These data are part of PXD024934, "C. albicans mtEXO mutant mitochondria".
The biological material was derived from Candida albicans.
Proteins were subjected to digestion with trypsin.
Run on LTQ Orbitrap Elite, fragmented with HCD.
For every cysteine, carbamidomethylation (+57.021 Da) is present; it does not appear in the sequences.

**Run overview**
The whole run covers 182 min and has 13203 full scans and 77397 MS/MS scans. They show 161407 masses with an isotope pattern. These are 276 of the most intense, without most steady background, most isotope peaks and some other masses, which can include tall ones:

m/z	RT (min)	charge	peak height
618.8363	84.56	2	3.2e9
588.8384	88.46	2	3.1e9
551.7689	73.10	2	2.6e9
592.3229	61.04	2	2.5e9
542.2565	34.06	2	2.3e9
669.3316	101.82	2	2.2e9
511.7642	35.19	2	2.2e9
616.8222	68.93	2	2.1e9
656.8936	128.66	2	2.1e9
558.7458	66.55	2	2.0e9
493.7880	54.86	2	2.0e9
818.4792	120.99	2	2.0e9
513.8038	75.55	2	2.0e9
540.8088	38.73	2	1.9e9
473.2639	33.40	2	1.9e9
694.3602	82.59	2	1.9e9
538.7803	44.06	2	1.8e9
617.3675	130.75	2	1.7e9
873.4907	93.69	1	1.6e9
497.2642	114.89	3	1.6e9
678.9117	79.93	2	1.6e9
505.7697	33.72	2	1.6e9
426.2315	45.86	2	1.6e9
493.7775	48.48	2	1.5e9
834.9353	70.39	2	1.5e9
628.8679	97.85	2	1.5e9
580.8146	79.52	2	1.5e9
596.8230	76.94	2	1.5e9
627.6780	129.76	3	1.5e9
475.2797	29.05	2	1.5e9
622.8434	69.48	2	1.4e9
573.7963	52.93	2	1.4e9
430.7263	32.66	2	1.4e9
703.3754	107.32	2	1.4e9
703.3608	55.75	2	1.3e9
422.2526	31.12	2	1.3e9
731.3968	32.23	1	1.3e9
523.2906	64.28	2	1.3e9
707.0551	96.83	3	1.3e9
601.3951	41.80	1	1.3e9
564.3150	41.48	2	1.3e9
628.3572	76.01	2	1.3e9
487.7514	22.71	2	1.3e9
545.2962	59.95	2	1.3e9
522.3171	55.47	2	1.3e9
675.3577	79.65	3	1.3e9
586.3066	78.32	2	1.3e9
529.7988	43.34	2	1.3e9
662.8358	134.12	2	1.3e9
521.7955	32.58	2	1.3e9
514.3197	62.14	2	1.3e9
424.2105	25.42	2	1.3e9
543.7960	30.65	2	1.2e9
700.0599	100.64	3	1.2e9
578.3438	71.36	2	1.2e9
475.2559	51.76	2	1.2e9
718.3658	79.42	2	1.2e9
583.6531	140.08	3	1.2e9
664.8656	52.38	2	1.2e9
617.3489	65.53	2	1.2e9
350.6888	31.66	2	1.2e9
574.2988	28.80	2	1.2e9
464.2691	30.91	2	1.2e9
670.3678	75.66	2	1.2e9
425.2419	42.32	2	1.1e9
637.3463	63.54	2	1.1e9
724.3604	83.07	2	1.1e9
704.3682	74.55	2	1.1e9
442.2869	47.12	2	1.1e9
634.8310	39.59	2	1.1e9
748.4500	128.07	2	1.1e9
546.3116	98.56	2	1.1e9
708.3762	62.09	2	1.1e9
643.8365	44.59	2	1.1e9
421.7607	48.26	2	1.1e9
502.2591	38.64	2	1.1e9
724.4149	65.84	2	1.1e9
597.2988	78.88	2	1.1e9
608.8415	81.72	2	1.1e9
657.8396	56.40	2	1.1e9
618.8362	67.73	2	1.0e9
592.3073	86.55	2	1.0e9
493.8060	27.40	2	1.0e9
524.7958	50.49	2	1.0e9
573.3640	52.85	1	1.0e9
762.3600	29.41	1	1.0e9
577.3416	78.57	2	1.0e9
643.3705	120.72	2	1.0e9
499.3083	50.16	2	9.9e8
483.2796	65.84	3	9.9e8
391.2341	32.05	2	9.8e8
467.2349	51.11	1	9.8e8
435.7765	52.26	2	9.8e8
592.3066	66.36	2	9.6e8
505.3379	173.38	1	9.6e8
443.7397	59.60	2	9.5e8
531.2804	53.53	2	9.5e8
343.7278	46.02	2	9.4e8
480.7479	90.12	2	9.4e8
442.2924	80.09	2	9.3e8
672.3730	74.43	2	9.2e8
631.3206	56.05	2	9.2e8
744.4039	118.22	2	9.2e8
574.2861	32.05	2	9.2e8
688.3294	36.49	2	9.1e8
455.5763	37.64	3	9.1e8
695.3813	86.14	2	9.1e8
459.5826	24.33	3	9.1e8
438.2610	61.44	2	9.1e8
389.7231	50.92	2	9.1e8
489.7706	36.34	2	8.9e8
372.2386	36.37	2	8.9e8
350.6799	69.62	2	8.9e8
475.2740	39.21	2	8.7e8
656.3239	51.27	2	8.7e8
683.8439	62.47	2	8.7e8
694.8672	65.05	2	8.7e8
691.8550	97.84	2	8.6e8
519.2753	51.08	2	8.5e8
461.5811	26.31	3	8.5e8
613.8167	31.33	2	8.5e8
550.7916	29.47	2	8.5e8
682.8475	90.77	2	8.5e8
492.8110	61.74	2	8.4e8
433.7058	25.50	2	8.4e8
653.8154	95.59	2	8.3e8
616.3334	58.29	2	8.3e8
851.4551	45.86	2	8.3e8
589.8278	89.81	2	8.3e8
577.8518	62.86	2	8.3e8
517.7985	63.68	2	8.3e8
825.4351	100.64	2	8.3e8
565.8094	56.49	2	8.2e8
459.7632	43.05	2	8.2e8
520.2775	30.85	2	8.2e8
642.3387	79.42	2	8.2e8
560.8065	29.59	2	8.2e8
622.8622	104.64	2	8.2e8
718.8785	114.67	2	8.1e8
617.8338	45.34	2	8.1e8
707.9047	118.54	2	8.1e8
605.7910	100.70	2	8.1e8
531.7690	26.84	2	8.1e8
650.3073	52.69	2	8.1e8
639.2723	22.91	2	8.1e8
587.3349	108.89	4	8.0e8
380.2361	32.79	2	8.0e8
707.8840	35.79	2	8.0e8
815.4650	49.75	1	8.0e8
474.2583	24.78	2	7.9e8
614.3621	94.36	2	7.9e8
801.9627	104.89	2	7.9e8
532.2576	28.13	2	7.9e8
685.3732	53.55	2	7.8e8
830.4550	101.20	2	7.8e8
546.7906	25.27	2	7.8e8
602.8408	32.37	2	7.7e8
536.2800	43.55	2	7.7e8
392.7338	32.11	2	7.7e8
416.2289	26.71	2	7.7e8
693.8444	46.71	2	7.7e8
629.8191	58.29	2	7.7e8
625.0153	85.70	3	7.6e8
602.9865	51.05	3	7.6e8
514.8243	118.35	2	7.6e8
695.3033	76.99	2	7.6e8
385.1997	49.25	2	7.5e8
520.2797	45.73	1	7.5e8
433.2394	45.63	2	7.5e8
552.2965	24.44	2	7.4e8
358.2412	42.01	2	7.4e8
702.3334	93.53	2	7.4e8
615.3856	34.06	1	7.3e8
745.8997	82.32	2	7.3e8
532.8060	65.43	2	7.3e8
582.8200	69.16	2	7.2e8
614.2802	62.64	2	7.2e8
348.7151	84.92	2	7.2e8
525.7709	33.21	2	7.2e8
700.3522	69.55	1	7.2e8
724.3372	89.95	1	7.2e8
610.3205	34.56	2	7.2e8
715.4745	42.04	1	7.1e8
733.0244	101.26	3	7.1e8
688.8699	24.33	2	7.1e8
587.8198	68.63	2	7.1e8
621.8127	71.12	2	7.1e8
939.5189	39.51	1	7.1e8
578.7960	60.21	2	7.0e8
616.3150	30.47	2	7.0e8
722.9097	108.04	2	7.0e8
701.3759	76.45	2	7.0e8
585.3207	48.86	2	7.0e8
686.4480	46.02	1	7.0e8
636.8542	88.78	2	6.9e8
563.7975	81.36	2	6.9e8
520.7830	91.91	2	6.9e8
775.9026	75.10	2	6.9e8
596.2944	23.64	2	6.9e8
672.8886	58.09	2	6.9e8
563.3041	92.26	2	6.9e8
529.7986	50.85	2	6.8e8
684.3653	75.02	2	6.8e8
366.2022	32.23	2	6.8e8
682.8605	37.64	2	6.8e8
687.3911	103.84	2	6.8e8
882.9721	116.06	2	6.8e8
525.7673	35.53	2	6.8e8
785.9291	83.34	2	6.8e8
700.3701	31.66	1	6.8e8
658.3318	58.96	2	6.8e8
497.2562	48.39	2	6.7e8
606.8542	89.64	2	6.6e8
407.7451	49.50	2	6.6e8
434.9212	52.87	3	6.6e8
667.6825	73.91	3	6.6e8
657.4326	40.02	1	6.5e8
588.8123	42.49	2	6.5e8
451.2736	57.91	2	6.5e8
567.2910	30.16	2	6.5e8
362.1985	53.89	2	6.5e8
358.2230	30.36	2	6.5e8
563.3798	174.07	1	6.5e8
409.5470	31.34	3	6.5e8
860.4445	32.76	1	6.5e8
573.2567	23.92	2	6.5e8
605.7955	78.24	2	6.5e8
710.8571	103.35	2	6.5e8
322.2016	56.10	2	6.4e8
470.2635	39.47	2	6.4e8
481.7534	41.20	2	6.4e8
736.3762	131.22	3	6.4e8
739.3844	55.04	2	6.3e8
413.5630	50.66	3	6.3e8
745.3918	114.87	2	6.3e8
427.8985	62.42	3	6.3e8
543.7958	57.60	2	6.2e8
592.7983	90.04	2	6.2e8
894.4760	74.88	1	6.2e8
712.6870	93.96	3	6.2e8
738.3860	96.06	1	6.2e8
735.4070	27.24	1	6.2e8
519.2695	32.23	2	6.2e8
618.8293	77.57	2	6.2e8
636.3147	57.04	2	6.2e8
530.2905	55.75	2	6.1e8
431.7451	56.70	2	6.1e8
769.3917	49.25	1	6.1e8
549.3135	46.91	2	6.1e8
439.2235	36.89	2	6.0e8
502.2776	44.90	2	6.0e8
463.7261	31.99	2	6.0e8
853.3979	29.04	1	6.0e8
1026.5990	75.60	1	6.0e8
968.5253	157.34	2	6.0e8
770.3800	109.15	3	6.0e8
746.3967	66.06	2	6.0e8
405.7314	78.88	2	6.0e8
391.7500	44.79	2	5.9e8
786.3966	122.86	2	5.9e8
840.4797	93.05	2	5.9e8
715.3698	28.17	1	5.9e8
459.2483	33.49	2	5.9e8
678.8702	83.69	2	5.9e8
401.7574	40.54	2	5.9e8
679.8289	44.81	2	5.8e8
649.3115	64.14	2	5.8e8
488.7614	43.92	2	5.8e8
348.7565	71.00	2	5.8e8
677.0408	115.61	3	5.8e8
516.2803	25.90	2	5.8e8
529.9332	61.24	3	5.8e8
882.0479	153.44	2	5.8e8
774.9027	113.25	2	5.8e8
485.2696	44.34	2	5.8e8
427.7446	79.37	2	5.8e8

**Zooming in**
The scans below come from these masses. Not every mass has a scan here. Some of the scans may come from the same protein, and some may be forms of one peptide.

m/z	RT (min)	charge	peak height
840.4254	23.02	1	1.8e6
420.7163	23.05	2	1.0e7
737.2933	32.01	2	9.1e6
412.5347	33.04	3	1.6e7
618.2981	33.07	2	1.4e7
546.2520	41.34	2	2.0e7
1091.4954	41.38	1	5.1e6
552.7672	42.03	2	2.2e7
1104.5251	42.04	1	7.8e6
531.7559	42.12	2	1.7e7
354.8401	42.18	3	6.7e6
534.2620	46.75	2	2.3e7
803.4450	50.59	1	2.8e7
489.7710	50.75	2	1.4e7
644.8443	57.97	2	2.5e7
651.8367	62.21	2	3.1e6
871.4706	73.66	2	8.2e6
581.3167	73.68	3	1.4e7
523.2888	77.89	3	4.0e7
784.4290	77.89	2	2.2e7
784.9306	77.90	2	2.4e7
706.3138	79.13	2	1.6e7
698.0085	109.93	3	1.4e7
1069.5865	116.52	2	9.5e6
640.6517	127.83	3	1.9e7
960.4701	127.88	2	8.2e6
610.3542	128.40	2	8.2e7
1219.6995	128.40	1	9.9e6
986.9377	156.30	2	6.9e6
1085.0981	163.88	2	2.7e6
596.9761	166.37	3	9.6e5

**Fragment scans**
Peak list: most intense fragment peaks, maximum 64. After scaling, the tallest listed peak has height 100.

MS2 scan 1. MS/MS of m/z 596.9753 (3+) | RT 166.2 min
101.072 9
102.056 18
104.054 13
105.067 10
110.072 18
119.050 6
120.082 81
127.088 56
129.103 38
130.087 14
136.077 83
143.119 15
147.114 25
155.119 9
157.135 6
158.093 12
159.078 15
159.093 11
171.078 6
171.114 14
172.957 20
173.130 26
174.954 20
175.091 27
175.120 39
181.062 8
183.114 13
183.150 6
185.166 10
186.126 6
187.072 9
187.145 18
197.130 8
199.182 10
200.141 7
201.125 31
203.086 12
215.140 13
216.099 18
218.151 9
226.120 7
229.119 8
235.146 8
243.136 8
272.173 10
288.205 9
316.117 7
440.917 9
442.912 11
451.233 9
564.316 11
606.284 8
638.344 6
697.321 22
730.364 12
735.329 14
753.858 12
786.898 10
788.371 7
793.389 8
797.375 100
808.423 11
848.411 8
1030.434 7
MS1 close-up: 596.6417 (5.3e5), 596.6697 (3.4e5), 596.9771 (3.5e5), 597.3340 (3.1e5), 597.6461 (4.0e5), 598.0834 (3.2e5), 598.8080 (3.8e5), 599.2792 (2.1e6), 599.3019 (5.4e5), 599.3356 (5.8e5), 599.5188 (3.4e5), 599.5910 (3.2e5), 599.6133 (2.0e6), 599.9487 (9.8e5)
Fragment assignments: 175.120 y1 +R; 606.284 y5; 735.329 y6 +E; 848.411 y7 +L; 187.072 b2 +DA; 316.117 b3 +E; 158.093 y1-NH3; 159.078 a2; 101.072 Imm-Q; 102.056 Imm-E
Best candidate: DAEIDIIGLLESDTQR as its M+1 isotope [80%] or something else [20%]
Protein: Cwh43p (CWH43, A0A1D8PRY4), if the peptide is right

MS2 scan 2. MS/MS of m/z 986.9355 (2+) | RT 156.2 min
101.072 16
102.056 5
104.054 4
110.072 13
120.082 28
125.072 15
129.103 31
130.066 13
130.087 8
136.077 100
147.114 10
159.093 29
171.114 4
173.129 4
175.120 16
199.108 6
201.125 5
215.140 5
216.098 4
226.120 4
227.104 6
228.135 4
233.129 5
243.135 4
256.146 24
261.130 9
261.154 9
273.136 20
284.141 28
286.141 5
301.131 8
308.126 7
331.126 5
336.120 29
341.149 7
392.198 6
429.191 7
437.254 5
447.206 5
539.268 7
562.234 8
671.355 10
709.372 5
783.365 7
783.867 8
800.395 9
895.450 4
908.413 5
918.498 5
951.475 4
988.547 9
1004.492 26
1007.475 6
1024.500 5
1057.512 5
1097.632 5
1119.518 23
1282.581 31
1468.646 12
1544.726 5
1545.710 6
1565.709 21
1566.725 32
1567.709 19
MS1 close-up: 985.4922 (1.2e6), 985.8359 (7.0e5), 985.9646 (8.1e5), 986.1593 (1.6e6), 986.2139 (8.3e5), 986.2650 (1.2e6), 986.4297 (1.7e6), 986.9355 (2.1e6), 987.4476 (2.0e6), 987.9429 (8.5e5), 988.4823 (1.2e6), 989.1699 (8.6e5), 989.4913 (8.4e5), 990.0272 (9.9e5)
Fragment assignments: 175.120 y1 +R; 437.254 y3 +YV; 671.355 y5 +SF; 800.395 y6 +E; 1004.492 y8 +GF; 1119.518 y9 +D; 1282.581 y10 +Y; 1468.646 y11 +W; 1565.709 y12 +P; 783.365 y12++; 336.120 b3 +DGY; 308.126 a3; 256.146 internal PW-CO; 284.141 internal PW; 447.206 internal PWY; 562.234 internal PWYD; 102.056 Imm-E; 120.082 Imm-F; 136.077 Imm-Y; 159.093 Imm-W; 783.867 y12++ isotope; 1566.725 y12 isotope
Best candidate: DGYAPWYDGFESFYVR as its M+1 isotope [99%]
Protein: serine C-palmitoyltransferase (LCB2, Q5AKV0)

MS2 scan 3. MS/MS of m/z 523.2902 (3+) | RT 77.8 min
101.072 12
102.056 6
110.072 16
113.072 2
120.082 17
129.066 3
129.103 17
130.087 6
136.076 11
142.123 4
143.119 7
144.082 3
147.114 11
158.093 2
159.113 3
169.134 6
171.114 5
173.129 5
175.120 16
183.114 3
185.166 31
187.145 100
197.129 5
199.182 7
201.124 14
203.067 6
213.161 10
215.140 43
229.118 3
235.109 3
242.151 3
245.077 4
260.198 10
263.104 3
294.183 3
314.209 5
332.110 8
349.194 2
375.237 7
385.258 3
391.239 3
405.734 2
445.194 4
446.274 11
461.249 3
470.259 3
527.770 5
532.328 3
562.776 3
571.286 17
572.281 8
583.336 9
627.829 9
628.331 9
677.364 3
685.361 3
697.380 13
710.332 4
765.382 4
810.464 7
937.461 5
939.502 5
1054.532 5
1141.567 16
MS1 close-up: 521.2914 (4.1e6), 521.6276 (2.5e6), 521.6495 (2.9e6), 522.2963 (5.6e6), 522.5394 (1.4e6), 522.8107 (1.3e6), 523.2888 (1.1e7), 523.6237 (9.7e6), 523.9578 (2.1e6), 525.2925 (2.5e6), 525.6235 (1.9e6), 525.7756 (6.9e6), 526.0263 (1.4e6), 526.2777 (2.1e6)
Fragment assignments: 175.120 y1 +R; 375.237 y3 +SI; 446.274 y4 +A; 583.336 y5 +H; 697.380 y6 +N; 349.194 y6++; 810.464 y7 +L; 405.734 y7++; 939.502 y8 +E; 470.259 y8++; 1054.532 y9 +D; 527.770 y9++; 1141.567 y10 +S; 571.286 y10++; 627.829 y11++ +I; 677.364 y12++ +V; 215.140 b2 +TL; 314.209 b3 +V; 158.093 y1-NH3; 461.249 y8-H2O++; 562.776 y10-NH3++; 197.129 b2-H2O; 187.145 a2; 173.129 internal IS-CO; 183.114 internal IS-H2O; 185.166 internal LV-CO; 201.124 internal IS; 203.067 internal SD; 213.161 internal LV; 245.077 internal DE; 332.110 internal SDE; 445.194 internal ISDE; 102.056 Imm-E; 110.072 Imm-H; 628.331 y11++ isotope
Best candidate: TLVISDELNHASIR [99%]
Protein: serine C-palmitoyltransferase (LCB2, Q5AKV0)

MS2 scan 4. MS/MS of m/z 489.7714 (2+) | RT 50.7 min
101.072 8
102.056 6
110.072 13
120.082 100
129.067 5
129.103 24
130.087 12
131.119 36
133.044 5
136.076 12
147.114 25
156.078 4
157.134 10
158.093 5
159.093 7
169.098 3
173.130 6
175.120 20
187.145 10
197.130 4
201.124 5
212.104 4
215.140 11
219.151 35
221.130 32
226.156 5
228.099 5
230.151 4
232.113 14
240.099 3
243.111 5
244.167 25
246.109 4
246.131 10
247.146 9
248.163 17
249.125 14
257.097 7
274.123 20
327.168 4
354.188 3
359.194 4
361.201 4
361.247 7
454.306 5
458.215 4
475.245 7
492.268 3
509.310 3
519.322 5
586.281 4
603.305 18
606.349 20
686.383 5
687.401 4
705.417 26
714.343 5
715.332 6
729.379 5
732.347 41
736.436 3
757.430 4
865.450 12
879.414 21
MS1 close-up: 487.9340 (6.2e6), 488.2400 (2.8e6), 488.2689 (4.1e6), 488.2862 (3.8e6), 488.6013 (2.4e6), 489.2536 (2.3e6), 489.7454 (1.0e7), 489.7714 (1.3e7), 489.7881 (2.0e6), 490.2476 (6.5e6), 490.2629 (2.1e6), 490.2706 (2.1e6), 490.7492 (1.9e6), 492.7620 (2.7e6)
Fragment assignments: 147.114 y1 +K; 248.163 y2 +T; 361.247 y3 +L; 519.322 y5 +SA; 606.349 y6 +S; 705.417 y7 +V; 865.450 y8 +C; 274.123 b2 +LC; 129.103 y1-H2O; 130.087 y1-NH3; 230.151 y2-H2O; 687.401 y7-H2O; 246.131 a2; 228.099 internal SSA-H2O; 246.109 internal SSA; 359.194 internal SSAL; 133.044 Imm-C(cam)
Best candidate: LCVSSALTK [99%]
Protein: serine C-palmitoyltransferase (LCB2, Q5AKV0)
Likely co-fragmented peptide: VFEQNWR (2+), giving 175.120 y1; 247.146 b2; 361.201 y2; 475.245 y3; 603.305 y4; 732.347 y5; 879.414 y6

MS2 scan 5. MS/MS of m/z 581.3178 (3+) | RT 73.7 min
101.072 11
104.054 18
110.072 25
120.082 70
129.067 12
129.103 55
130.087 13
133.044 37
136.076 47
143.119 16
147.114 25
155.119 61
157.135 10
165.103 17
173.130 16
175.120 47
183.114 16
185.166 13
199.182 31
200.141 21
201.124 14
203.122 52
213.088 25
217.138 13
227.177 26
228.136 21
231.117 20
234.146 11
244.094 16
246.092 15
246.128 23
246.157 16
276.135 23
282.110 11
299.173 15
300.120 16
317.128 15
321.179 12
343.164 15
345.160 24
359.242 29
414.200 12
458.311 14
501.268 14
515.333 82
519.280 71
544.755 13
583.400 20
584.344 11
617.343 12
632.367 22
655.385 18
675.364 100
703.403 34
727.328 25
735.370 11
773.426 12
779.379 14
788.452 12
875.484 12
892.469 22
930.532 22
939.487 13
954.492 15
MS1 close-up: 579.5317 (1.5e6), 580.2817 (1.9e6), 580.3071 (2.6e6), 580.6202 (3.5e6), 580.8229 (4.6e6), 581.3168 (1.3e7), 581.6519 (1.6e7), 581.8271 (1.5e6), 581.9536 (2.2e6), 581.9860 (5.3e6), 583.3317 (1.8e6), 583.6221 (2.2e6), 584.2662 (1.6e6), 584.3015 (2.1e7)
Fragment assignments: 175.120 y1 +R; 246.157 y2 +A; 359.242 y3 +I; 458.311 y4 +V; 515.333 y5 +G; 675.364 y6 +C; 788.452 y7 +L; 875.484 y8 +S; 584.344 b5; 655.385 b6 +A; 954.492 b9 +PDS; 282.110 internal PDS-H2O; 299.173 internal QVA; 300.120 internal PDS; 317.128 internal CGV; 343.164 internal DQV; 414.200 internal DQVA; 101.072 Imm-Q; 133.044 Imm-C(cam)
Best candidate: IKDQVAPDSLCGVIAR [99%]
Protein: Superoxide dismutase 1 copper chaperone (CCS1, Q59WC0)
Likely co-fragmented peptide: VMNLALPTSSK (2+), giving 147.114 y1; 231.117 b2; 234.146 y2; 321.179 y3; 345.160 b3; 519.280 y5; 632.367 y6; 703.403 y7; 930.532 y9

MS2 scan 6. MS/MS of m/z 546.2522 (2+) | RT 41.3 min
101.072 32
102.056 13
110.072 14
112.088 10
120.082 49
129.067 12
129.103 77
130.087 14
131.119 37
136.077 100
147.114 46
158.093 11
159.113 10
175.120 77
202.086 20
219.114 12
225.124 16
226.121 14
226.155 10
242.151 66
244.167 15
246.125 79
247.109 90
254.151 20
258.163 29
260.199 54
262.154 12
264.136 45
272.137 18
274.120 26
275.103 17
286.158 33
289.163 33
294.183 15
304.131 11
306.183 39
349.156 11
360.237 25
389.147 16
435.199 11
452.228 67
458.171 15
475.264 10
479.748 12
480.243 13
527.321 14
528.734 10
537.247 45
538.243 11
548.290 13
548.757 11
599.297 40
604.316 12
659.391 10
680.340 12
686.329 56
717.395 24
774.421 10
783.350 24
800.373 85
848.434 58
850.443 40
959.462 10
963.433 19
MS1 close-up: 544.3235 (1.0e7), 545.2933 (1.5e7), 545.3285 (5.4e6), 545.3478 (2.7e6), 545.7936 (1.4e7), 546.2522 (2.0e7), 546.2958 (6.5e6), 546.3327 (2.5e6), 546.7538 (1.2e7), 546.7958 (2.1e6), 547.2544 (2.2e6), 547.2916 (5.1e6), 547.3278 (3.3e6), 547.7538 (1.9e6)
Fragment assignments: 175.120 y1 +R; 289.163 y2 +N; 452.228 y3 +Y; 599.297 y4 +F; 686.329 y5 +S; 800.373 y6 +N; 963.433 y7 +Y; 158.093 y1-NH3; 272.137 y2-NH3; 435.199 y3-NH3; 783.350 y6-NH3; 274.120 b2-H2O; 275.103 b2-NH3; 389.147 b3-NH3; 101.072 a1; 264.136 a2; 537.247 prec-H2O++; 349.156 internal NSF; 112.088 Imm-R-NH3; 120.082 Imm-F; 136.077 Imm-Y
Best candidate: QYNSFYNR [99%]
Protein: Rhomboid protease (CAALFM_C302030WA, A0A1D8PJD6)

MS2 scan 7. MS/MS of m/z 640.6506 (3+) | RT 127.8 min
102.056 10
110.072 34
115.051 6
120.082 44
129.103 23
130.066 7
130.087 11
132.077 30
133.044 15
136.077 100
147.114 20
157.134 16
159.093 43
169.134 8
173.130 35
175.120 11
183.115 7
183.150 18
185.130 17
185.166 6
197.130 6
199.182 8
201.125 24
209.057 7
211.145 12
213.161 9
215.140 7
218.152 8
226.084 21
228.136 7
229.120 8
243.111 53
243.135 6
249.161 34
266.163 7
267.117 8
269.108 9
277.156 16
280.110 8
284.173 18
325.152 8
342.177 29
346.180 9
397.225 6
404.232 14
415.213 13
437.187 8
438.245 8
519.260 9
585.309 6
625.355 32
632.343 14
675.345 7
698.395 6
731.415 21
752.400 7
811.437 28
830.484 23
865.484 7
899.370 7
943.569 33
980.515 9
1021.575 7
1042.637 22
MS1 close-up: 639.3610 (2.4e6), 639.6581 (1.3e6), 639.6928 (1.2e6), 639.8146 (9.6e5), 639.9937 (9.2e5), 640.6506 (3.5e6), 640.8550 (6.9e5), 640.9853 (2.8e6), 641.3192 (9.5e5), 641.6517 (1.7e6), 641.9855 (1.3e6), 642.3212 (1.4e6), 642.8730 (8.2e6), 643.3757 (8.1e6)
Fragment assignments: 147.114 y1 +K; 284.173 y2 +H; 415.213 y3 +M; 625.355 y5 +PI; 811.437 y6 +W; 1021.575 y8 +PI; 277.156 b2 +YL; 437.187 b3 +C; 899.370 b7; 129.103 y1-H2O; 130.087 y1-NH3; 266.163 y2-H2O; 249.161 a2; 397.225 internal PIW; 110.072 Imm-H; 120.082 Imm-F; 133.044 Imm-C(cam); 136.077 Imm-Y; 159.093 Imm-W
Best candidate: YLCFSNNPIWPIMHK [98%]
Protein: Cwh43p (CWH43, A0A1D8PRY4)

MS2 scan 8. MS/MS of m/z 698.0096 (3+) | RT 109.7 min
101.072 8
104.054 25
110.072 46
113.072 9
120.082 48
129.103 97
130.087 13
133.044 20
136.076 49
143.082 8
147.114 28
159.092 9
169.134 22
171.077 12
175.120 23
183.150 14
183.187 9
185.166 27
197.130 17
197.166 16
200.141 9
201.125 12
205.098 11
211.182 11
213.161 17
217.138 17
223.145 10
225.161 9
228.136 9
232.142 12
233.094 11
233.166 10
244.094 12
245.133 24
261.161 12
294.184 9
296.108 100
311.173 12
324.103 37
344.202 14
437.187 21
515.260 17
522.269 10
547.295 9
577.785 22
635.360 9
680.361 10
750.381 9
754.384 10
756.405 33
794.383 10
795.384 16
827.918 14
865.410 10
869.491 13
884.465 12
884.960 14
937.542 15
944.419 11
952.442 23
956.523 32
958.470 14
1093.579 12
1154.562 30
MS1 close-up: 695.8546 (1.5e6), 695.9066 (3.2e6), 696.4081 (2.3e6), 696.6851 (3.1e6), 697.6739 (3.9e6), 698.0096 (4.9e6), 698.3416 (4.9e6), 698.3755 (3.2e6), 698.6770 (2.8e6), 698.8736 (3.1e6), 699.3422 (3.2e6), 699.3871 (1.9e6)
Fragment assignments: 175.120 y1 +R; 232.142 y2 +G; 515.260 y5 +GPE; 756.405 y8 +GAL; 869.491 y9 +I; 956.523 y10 +S; 1093.579 y11 +H; 547.295 y11++; 754.384 y15++; 827.918 y16++ +F; 884.465 y17++ +L; 324.103 b2 +CY; 437.187 b3 +L; 133.044 a1; 296.108 a2; 201.125 internal SI; 233.166 internal LF-CO; 261.161 internal LF; 110.072 Imm-H; 120.082 Imm-F; 136.076 Imm-Y; 884.960 y17++ isotope
Best candidate: CYLFVDEAHSIGALGPEGR as its M+1 isotope [99%]
Protein: serine C-palmitoyltransferase (LCB2, Q5AKV0)

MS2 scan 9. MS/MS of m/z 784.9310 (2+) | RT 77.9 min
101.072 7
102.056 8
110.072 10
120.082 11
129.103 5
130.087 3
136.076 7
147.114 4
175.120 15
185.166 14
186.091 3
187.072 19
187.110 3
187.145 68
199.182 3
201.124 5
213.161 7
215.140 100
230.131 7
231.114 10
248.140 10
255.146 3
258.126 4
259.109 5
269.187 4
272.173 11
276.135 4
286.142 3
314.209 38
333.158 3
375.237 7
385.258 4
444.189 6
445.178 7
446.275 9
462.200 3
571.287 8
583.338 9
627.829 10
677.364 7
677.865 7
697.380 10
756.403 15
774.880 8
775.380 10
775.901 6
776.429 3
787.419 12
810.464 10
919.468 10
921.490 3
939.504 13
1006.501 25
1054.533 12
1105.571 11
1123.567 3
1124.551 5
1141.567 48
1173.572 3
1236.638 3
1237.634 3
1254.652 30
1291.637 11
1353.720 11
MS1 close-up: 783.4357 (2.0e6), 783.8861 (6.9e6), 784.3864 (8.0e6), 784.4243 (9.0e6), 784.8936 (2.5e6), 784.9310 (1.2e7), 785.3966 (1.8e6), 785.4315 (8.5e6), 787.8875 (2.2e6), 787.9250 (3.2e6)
Fragment assignments: 175.120 y1 +R; 375.237 y3 +SI; 446.275 y4 +A; 583.338 y5 +H; 697.380 y6 +N; 810.464 y7 +L; 939.504 y8 +E; 1054.533 y9 +D; 1141.567 y10 +S; 571.287 y10++; 1254.652 y11 +I; 627.829 y11++; 1353.720 y12 +V; 677.364 y12++; 215.140 b2 +TL; 314.209 b3 +V; 921.490 y8-H2O; 1236.638 y11-H2O; 1237.634 y11-NH3; 187.145 a2; 185.166 internal LV-CO; 201.124 internal IS; 213.161 internal LV; 102.056 Imm-E; 110.072 Imm-H; 677.865 y12++ isotope
Best candidate: TLVISDELNHASIR as its M+1 isotope [99%]
Protein: serine C-palmitoyltransferase (LCB2, Q5AKV0)

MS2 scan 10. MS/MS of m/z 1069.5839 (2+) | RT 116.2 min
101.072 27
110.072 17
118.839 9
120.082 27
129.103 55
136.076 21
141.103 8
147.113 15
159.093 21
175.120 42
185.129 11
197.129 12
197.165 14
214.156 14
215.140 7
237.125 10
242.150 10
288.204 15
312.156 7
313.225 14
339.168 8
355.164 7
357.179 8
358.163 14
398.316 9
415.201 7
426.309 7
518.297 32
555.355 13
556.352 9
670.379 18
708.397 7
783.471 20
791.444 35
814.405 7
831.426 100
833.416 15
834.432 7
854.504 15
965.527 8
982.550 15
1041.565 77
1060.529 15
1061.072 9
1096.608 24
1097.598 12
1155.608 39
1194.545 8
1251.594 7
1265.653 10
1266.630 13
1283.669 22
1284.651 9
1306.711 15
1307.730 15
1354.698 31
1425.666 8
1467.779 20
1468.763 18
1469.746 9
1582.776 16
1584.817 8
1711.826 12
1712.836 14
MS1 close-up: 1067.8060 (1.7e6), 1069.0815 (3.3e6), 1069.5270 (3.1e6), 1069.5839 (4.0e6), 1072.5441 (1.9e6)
Fragment assignments: -
Best candidate: not identified

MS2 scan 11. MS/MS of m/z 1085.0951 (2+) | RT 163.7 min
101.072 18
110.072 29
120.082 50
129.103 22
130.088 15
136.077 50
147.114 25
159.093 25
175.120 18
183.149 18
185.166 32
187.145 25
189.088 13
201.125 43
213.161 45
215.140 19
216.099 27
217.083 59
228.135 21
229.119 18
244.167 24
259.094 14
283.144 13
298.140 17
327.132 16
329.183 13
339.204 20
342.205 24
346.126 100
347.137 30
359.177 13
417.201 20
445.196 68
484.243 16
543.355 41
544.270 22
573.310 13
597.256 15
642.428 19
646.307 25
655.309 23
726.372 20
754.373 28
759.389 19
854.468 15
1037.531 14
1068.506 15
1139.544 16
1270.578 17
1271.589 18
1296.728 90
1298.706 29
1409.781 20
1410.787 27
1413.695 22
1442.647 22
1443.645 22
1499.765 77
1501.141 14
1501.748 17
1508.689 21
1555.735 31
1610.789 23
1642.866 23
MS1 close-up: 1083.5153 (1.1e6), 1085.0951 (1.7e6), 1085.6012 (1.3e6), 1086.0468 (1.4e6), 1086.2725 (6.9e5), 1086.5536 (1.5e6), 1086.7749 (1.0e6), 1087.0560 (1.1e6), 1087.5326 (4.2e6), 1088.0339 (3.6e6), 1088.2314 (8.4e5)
Fragment assignments: 147.114 y1 +K; 543.355 y5; 642.428 y6 +V; 1296.728 y13; 646.307 b5; 759.389 b6 +I; 129.103 y1-H2O; 130.088 y1-NH3; 854.468 b7-H2O; 159.093 Imm-W
Best candidate: WLTNMILPGAISNDVPSVLK as its M+1 isotope [75%] or something else [25%]

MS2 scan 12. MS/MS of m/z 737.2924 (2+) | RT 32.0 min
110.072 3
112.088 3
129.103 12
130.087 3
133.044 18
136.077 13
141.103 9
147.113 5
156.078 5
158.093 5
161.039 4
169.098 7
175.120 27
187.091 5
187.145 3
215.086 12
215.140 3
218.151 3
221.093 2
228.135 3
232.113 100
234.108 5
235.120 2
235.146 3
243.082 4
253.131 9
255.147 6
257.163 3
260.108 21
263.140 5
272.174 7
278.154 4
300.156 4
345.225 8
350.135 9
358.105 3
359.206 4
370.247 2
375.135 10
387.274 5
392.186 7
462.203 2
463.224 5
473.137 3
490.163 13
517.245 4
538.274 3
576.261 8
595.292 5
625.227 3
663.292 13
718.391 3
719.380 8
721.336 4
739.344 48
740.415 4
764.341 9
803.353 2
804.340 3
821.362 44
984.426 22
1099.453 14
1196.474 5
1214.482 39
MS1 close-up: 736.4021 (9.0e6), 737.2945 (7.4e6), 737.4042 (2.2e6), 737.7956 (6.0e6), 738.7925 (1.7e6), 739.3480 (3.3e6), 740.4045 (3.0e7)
Fragment assignments: 175.120 y1 +R; 272.174 y2 +P; 359.206 y3 +S; 576.261 y5 +GC; 663.292 y6 +S; 764.341 y7 +T; 821.362 y8 +G; 984.426 y9 +Y; 1099.453 y10 +D; 1214.482 y11 +D; 260.108 b2 +CV; 375.135 b3 +D; 490.163 b4 +D; 158.093 y1-NH3; 255.147 y2-NH3; 803.353 y8-H2O; 804.340 y8-NH3; 1196.474 y11-H2O; 133.044 a1; 232.113 a2; 221.093 internal YG; 112.088 Imm-R-NH3; 136.077 Imm-Y
Best candidate: CVDDYGTSGCSPR [99%]
Protein: serine C-palmitoyltransferase (LCB2, Q5AKV0)

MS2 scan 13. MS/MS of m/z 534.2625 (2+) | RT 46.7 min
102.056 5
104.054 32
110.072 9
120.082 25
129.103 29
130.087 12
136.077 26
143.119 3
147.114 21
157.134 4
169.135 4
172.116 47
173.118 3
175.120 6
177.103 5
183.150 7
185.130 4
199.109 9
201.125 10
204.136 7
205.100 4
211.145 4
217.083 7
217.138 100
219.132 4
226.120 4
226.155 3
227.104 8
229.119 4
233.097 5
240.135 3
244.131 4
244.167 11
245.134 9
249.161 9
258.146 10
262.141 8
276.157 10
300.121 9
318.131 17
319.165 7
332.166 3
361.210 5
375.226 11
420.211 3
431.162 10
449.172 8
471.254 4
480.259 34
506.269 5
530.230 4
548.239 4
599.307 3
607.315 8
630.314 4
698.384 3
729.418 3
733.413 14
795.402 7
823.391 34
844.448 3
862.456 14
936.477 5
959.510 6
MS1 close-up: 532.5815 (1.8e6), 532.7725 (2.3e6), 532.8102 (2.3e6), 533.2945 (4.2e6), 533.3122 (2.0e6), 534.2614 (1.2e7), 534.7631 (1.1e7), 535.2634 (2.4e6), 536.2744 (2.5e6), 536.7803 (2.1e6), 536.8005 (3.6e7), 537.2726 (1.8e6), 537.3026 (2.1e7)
Fragment assignments: 147.114 y1 +K; 276.157 y2 +E; 375.226 y3 +V; 506.269 y4 +M; 607.315 y5 +T; 823.391 y7 +SE; 936.477 y8 +I; 245.134 b2 +MI; 332.166 b3 +S; 129.103 y1-H2O; 130.087 y1-NH3; 258.146 y2-H2O; 217.138 a2; 300.121 internal SET-H2O; 318.131 internal SET; 449.172 internal SETM; 102.056 Imm-E; 104.054 Imm-M
Best candidate: MISETMVEK [99%]
Protein: serine C-palmitoyltransferase (LCB2, Q5AKV0)

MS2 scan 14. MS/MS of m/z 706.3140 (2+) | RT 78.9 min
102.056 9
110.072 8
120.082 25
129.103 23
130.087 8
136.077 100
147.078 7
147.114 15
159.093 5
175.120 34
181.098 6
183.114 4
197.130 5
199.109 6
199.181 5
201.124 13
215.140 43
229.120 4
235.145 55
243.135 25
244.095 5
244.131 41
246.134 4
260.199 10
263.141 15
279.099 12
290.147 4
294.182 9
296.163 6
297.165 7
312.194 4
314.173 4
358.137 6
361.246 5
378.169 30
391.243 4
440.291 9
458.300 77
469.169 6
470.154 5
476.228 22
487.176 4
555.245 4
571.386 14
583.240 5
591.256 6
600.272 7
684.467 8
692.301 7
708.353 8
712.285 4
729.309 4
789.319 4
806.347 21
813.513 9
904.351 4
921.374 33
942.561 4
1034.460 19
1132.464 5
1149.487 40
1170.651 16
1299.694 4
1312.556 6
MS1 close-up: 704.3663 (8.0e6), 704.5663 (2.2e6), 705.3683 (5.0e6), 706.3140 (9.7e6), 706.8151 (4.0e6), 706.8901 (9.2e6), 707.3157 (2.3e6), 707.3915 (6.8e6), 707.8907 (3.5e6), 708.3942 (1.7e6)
Fragment assignments: 175.120 y1 +R; 290.147 y2 +D; 476.228 y3 +W; 591.256 y4 +D; 692.301 y5 +T; 806.347 y6 +N; 921.374 y7 +D; 1034.460 y8 +I; 1149.487 y9 +D; 1312.556 y10 +Y; 263.141 b2 +VY; 378.169 b3 +D; 789.319 y6-NH3; 904.351 y7-NH3; 1132.464 y9-NH3; 235.145 a2; 201.124 internal DI-CO; 229.120 internal DI; 279.099 internal YD; 136.077 Imm-Y; 159.093 Imm-W
Best candidate: VYDIDNTDWDR [99%]
Protein: Cwh43p (CWH43, A0A1D8PRY4)
Likely co-fragmented peptide: IEGGNEEIIPTIK (2+), giving 147.114 y1; 243.135 b2; 260.199 y2; 361.246 y3; 458.300 y4; 571.386 y5; 684.467 y6; 729.309 b7; 813.513 y7; 942.561 y8; 1170.651 y11; 1299.694 y12

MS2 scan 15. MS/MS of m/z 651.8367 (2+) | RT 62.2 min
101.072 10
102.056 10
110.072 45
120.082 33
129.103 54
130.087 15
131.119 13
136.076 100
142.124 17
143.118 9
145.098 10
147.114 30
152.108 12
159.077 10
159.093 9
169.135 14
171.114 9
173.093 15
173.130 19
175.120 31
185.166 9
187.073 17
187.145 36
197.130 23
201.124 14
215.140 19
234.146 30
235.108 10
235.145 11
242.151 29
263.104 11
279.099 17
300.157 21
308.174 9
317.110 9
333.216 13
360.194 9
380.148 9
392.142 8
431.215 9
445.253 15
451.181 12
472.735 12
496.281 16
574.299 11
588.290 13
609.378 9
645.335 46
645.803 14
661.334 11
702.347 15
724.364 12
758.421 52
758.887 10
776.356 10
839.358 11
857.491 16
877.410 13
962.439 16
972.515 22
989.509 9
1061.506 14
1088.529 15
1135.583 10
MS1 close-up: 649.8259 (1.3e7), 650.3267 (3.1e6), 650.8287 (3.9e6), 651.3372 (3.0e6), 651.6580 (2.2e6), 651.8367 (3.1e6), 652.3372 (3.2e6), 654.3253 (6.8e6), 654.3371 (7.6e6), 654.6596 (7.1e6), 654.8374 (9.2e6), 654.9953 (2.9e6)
Fragment assignments: 147.114 y1 +K; 234.146 y2 +S; 333.216 y3 +V; 496.281 y4 +Y; 1088.529 y9; 215.140 b2 +LT; 129.103 y1-H2O; 130.087 y1-NH3; 197.130 b2-H2O; 187.145 a2; 317.110 internal SND; 136.076 Imm-Y
Best candidate: LTSNDYLYVSK [99%]
Protein: serine C-palmitoyltransferase (LCB2, Q5AKV0)

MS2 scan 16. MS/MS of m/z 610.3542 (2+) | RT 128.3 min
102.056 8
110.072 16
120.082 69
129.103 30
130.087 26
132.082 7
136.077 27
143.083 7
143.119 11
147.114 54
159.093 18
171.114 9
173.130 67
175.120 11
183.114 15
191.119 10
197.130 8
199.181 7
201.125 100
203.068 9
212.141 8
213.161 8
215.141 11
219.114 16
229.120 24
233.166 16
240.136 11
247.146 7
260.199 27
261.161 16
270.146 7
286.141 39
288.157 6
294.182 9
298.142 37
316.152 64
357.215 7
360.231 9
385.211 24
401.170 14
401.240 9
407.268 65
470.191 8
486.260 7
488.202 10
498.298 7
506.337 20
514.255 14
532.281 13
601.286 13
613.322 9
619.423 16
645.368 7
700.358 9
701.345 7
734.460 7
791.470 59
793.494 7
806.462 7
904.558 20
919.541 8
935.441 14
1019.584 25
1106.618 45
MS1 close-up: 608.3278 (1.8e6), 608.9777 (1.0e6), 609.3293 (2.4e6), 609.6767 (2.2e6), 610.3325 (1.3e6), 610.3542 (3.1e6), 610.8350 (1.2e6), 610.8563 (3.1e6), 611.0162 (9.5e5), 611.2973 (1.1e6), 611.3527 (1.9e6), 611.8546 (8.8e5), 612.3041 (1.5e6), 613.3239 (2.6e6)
Fragment assignments: 147.114 y1 +K; 260.199 y2 +L; 407.268 y3 +F; 506.337 y4 +V; 619.423 y5 +L; 791.470 y7 +GD; 904.558 y8 +I; 1019.584 y9 +D; 1106.618 y10 +S; 201.125 b2 +IS; 316.152 b3 +D; 486.260 b5 +IG; 601.286 b6 +D; 129.103 y1-H2O; 130.087 y1-NH3; 183.114 b2-H2O; 298.142 b3-H2O; 173.130 a2; 288.157 a3; 143.119 internal IG-CO; 171.114 internal IG; 203.068 internal SD; 213.161 internal LV; 229.120 internal DI; 233.166 internal FL-CO; 247.146 internal VF; 261.161 internal FL; 286.141 internal DIG; 360.231 internal LVF; 385.211 internal GDLV; 401.170 internal DIGD; 120.082 Imm-F
Best candidate: ISDIGDLVFLK [99%]
Protein: serine C-palmitoyltransferase (LCB2, Q5AKV0)

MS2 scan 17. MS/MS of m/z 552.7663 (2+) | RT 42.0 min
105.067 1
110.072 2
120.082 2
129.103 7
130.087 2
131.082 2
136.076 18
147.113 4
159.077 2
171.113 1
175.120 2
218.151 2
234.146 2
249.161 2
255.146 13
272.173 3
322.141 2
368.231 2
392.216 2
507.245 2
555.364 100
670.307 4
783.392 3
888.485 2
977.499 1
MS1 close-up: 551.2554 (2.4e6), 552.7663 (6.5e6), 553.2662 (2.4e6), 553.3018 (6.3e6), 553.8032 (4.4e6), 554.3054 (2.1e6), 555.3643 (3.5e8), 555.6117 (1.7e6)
Fragment assignments: 147.113 y1 +K; 234.146 y2 +S; 392.216 y4 +GT; 507.245 y5 +D; 670.307 y6 +Y; 783.392 y7 +L; 159.077 b2 +TG; 322.141 b3 +Y; 129.103 y1-H2O; 130.087 y1-NH3; 131.082 a2; 136.076 Imm-Y
Best candidate: TGYLYDGTSK [99%]
Protein: serine C-palmitoyltransferase (LCB2, Q5AKV0)

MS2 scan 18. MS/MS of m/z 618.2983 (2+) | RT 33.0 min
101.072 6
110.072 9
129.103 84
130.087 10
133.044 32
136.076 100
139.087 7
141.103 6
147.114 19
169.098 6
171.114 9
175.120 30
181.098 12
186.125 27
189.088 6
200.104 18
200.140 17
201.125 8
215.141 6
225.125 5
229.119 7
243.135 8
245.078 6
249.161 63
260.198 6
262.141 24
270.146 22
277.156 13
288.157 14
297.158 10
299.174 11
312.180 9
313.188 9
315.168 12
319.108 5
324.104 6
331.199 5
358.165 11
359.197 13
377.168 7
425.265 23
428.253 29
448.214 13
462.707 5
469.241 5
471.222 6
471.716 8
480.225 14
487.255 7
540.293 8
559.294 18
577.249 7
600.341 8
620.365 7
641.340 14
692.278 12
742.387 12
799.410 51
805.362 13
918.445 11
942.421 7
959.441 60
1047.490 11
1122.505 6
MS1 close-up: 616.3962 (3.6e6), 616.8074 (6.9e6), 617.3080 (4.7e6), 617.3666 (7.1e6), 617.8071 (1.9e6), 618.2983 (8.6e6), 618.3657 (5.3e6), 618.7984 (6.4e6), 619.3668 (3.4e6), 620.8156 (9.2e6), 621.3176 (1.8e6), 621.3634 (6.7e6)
Fragment assignments: 175.120 y1 +R; 312.180 y2 +H; 425.265 y3 +L; 540.293 y4 +D; 641.340 y5 +T; 742.387 y6 +T; 799.410 y7 +G; 959.441 y8 +C; 480.225 y8++; 1122.505 y9 +Y; 277.156 b2 +LY; 942.421 y8-NH3; 471.222 y8-H2O++; 471.716 y8-NH3++; 577.249 b5-H2O; 249.161 a2; 201.125 internal DL-CO; 229.119 internal DL; 319.108 internal CGT; 324.104 internal YC; 110.072 Imm-H; 133.044 Imm-C(cam); 136.076 Imm-Y
Best candidate: LYCGTTDLHR [99%]
Protein: serine C-palmitoyltransferase (LCB2, Q5AKV0)

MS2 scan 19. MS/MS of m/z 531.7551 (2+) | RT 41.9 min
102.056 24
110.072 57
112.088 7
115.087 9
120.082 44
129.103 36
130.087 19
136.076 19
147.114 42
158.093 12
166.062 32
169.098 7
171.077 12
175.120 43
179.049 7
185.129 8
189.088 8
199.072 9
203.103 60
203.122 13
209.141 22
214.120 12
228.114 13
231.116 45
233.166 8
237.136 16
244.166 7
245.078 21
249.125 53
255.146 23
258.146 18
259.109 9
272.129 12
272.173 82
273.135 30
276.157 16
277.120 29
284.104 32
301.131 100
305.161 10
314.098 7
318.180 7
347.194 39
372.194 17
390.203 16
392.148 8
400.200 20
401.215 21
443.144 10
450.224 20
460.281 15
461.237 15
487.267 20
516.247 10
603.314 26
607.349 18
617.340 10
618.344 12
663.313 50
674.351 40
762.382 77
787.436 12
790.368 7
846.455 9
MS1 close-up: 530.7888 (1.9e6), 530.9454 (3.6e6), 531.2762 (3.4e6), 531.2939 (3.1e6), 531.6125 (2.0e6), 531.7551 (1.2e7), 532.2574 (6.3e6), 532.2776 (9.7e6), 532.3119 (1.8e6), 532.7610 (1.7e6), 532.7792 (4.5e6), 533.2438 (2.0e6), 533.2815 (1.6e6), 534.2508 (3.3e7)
Fragment assignments: 175.120 y1 +R; 272.173 y2 +P; 401.215 y3 +E; 516.247 y4 +D; 663.313 y5 +F; 762.382 y6 +V; 450.224 y7++ +H; 301.131 b2 +YH; 400.200 b3 +V; 158.093 y1-NH3; 255.146 y2-NH3; 273.135 a2; 209.141 internal HV-CO; 237.136 internal HV; 245.078 internal DE; 392.148 internal FDE; 102.056 Imm-E; 110.072 Imm-H; 112.088 Imm-R-NH3; 120.082 Imm-F; 136.076 Imm-Y
Best candidate: YHVFDEPR [99%]
Protein: Cwh43p (CWH43, A0A1D8PRY4)

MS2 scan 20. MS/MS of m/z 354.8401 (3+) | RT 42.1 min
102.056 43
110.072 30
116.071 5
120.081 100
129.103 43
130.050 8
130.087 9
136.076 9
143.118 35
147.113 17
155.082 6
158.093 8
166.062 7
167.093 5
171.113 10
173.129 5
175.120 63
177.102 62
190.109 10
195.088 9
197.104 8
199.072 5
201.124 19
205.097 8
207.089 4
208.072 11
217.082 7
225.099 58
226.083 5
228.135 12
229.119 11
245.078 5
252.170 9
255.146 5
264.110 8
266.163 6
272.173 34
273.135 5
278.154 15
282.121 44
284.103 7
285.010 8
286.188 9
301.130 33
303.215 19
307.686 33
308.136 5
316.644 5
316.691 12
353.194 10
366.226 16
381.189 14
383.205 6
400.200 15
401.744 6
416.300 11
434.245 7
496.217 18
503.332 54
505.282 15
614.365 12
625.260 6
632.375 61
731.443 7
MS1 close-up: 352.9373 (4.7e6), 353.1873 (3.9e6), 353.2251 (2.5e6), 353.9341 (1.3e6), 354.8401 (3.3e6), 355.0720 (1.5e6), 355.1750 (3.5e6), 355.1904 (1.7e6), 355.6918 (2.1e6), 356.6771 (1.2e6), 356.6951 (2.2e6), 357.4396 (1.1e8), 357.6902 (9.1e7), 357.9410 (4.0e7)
Same neutral mass as scan 19, in a different charge state and at about the same time. The peaks in common include scan 19's b2, b3, y1 and y2.
Fragment assignments: 175.120 y1 +R; 272.173 y2 +P; 301.130 b2 +YH; 400.200 b3 +V; 158.093 y1-NH3; 255.146 y2-NH3; 383.205 y3-H2O; 273.135 a2; 102.056 Imm-E; 110.072 Imm-H; 120.081 Imm-F; 136.076 Imm-Y
Best candidate: YHVFDEPR [95%]
Protein: Cwh43p (CWH43, A0A1D8PRY4)

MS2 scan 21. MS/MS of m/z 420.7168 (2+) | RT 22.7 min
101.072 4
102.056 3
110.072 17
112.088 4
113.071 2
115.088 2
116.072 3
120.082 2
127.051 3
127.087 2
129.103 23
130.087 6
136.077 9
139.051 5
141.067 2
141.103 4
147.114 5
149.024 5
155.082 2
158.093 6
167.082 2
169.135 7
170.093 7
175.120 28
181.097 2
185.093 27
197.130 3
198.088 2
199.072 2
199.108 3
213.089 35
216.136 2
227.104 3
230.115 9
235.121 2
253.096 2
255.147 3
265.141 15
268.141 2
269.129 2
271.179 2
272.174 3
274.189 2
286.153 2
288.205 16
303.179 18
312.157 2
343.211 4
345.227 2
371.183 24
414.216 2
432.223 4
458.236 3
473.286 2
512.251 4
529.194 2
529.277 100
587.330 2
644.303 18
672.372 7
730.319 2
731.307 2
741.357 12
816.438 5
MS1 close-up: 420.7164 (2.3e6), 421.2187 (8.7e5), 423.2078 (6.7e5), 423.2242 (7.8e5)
Fragment assignments: 175.120 y1 +R; 303.179 y2 +Q; 432.223 y3 +E; 529.277 y4 +P; 265.141 y4++; 644.303 y5 +D; 741.357 y6 +P; 371.183 y6++; 197.130 b2 +VP; 312.157 b3 +D; 158.093 y1-NH3; 286.153 y2-NH3; 414.216 y3-H2O; 512.251 y4-NH3; 169.135 a2; 185.093 internal PD-CO; 199.108 internal PE-CO; 213.089 internal PD; 227.104 internal PE; 101.072 Imm-Q; 102.056 Imm-E; 112.088 Imm-R-NH3
Best candidate: VPDPEQR [99%]
Protein: Cwh43p (CWH43, A0A1D8PRY4)

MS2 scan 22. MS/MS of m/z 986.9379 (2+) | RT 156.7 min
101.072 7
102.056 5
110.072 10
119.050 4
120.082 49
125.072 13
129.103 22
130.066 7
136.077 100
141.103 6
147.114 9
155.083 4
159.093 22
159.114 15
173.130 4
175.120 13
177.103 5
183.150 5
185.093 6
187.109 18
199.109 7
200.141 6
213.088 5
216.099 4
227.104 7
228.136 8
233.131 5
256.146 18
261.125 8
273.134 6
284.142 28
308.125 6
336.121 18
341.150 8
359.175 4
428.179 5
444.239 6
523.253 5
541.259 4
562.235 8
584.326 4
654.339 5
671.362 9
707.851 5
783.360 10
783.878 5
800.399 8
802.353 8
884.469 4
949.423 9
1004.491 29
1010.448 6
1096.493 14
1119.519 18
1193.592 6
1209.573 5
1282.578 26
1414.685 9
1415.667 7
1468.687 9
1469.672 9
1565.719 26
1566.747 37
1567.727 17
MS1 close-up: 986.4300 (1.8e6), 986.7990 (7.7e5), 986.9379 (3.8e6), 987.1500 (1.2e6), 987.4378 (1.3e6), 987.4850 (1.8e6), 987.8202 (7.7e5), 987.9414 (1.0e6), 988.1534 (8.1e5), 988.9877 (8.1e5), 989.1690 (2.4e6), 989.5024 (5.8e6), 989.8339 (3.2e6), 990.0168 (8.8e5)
Fragment assignments: 175.120 y1 +R; 584.326 y4 +FYV; 671.362 y5 +S; 800.399 y6 +E; 1004.491 y8 +GF; 1119.519 y9 +D; 1282.578 y10 +Y; 1565.719 y12 +PW; 783.360 y12++; 336.121 b3 +DGY; 308.125 a3; 256.146 internal PW-CO; 284.142 internal PW; 562.235 internal PWYD; 102.056 Imm-E; 120.082 Imm-F; 136.077 Imm-Y; 159.093 Imm-W
Best candidate: DGYAPWYDGFESFYVR as its M+1 isotope [99%]
Protein: serine C-palmitoyltransferase (LCB2, Q5AKV0)

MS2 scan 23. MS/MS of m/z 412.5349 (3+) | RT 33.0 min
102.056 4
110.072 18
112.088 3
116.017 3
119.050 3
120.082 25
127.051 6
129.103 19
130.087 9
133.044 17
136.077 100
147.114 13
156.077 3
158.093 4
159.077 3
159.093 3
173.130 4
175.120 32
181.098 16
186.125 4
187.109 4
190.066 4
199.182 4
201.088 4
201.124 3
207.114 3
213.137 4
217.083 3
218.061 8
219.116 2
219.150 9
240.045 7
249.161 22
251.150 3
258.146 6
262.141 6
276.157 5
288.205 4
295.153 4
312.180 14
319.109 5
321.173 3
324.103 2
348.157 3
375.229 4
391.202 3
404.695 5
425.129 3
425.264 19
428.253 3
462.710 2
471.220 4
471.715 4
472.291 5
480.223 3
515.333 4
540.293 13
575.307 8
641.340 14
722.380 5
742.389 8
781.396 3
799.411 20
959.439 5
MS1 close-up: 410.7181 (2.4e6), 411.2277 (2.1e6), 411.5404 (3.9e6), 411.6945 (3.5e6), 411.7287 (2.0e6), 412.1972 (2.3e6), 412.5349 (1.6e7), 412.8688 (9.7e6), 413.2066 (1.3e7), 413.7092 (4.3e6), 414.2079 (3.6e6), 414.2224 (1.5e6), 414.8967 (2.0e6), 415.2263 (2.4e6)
The same neutral mass as scan 18, at another charge and at about the same time. The peaks in common include scan 18's y2, y3, y4, y5, y6, y7, y8 and y8++.
Fragment assignments: 175.120 y1 +R; 312.180 y2 +H; 425.264 y3 +L; 213.137 y3++; 540.293 y4 +D; 641.340 y5 +T; 321.173 y5++; 742.389 y6 +T; 799.411 y7 +G; 959.439 y8 +C; 480.223 y8++; 158.093 y1-NH3; 295.153 y2-NH3; 781.396 y7-H2O; 391.202 y7-H2O++; 471.220 y8-H2O++; 471.715 y8-NH3++; 249.161 a2; 159.077 internal GT; 190.066 internal CG-CO; 217.083 internal TD; 218.061 internal CG; 251.150 internal LH; 319.109 internal CGT; 324.103 internal YC; 110.072 Imm-H; 112.088 Imm-R-NH3; 133.044 Imm-C(cam); 136.077 Imm-Y
Best candidate: LYCGTTDLHR [99%]
Protein: serine C-palmitoyltransferase (LCB2, Q5AKV0)

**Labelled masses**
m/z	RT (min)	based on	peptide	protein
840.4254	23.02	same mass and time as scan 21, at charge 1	VPDPEQR	CWH43
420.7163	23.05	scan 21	VPDPEQR	CWH43
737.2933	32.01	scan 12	CVDDYGTSGCSPR	LCB2
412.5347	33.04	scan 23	LYCGTTDLHR	LCB2
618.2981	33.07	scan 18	LYCGTTDLHR	LCB2
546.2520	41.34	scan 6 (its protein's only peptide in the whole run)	QYNSFYNR	Rhomboid protease (A0A1D8PJD6) (rests on one peptide)
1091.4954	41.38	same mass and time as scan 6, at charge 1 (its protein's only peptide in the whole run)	QYNSFYNR	Rhomboid protease (A0A1D8PJD6) (rests on one peptide)
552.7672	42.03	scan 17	TGYLYDGTSK	LCB2
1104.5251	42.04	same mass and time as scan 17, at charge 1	TGYLYDGTSK	LCB2
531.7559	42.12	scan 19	YHVFDEPR	CWH43
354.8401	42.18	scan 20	YHVFDEPR	CWH43
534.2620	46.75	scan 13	MISETMVEK	LCB2
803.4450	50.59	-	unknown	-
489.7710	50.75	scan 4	LCVSSALTK	LCB2
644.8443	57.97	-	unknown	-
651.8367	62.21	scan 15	LTSNDYLYVSK	LCB2
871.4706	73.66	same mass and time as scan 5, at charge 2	IKDQVAPDSLCGVIAR	CCS1
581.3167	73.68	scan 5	IKDQVAPDSLCGVIAR	CCS1
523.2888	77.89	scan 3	TLVISDELNHASIR	LCB2
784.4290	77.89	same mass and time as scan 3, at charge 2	TLVISDELNHASIR	LCB2
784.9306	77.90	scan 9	TLVISDELNHASIR as its M+1 isotope	LCB2
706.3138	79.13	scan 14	VYDIDNTDWDR	CWH43
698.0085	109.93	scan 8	CYLFVDEAHSIGALGPEGR as its M+1 isotope	LCB2
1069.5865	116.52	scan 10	unknown	-
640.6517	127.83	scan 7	YLCFSNNPIWPIMHK	CWH43
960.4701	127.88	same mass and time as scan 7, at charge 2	YLCFSNNPIWPIMHK	CWH43
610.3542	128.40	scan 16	ISDIGDLVFLK	LCB2
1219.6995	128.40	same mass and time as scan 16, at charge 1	ISDIGDLVFLK	LCB2
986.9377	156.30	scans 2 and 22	DGYAPWYDGFESFYVR as its M+1 isotope	LCB2
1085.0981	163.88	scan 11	WLTNMILPGAISNDVPSVLK as its M+1 isotope (uncertain)	-
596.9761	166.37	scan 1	DAEIDIIGLLESDTQR as its M+1 isotope (uncertain)	CWH43, if the peptide is right

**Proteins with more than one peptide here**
- Scans 2, 3, 4, 8, 9, 12, 13, 15, 16, 17, 18, 22 and 23: 10 peptides of serine C-palmitoyltransferase (LCB2, Q5AKV0). These scans cover residues 1-9, 39-49, 105-120, 153-162, 189-211, 248-261, 333-351, 504-512 and 522-532 of its 569 residues.
- Scans 7, 14, 19, 20 and 21: 4 peptides of Cwh43p (CWH43, A0A1D8PRY4). These scans cover residues 374-380, 428-442, 884-894 and 974-981 of its 1022 residues. Scan 1 may belong here too.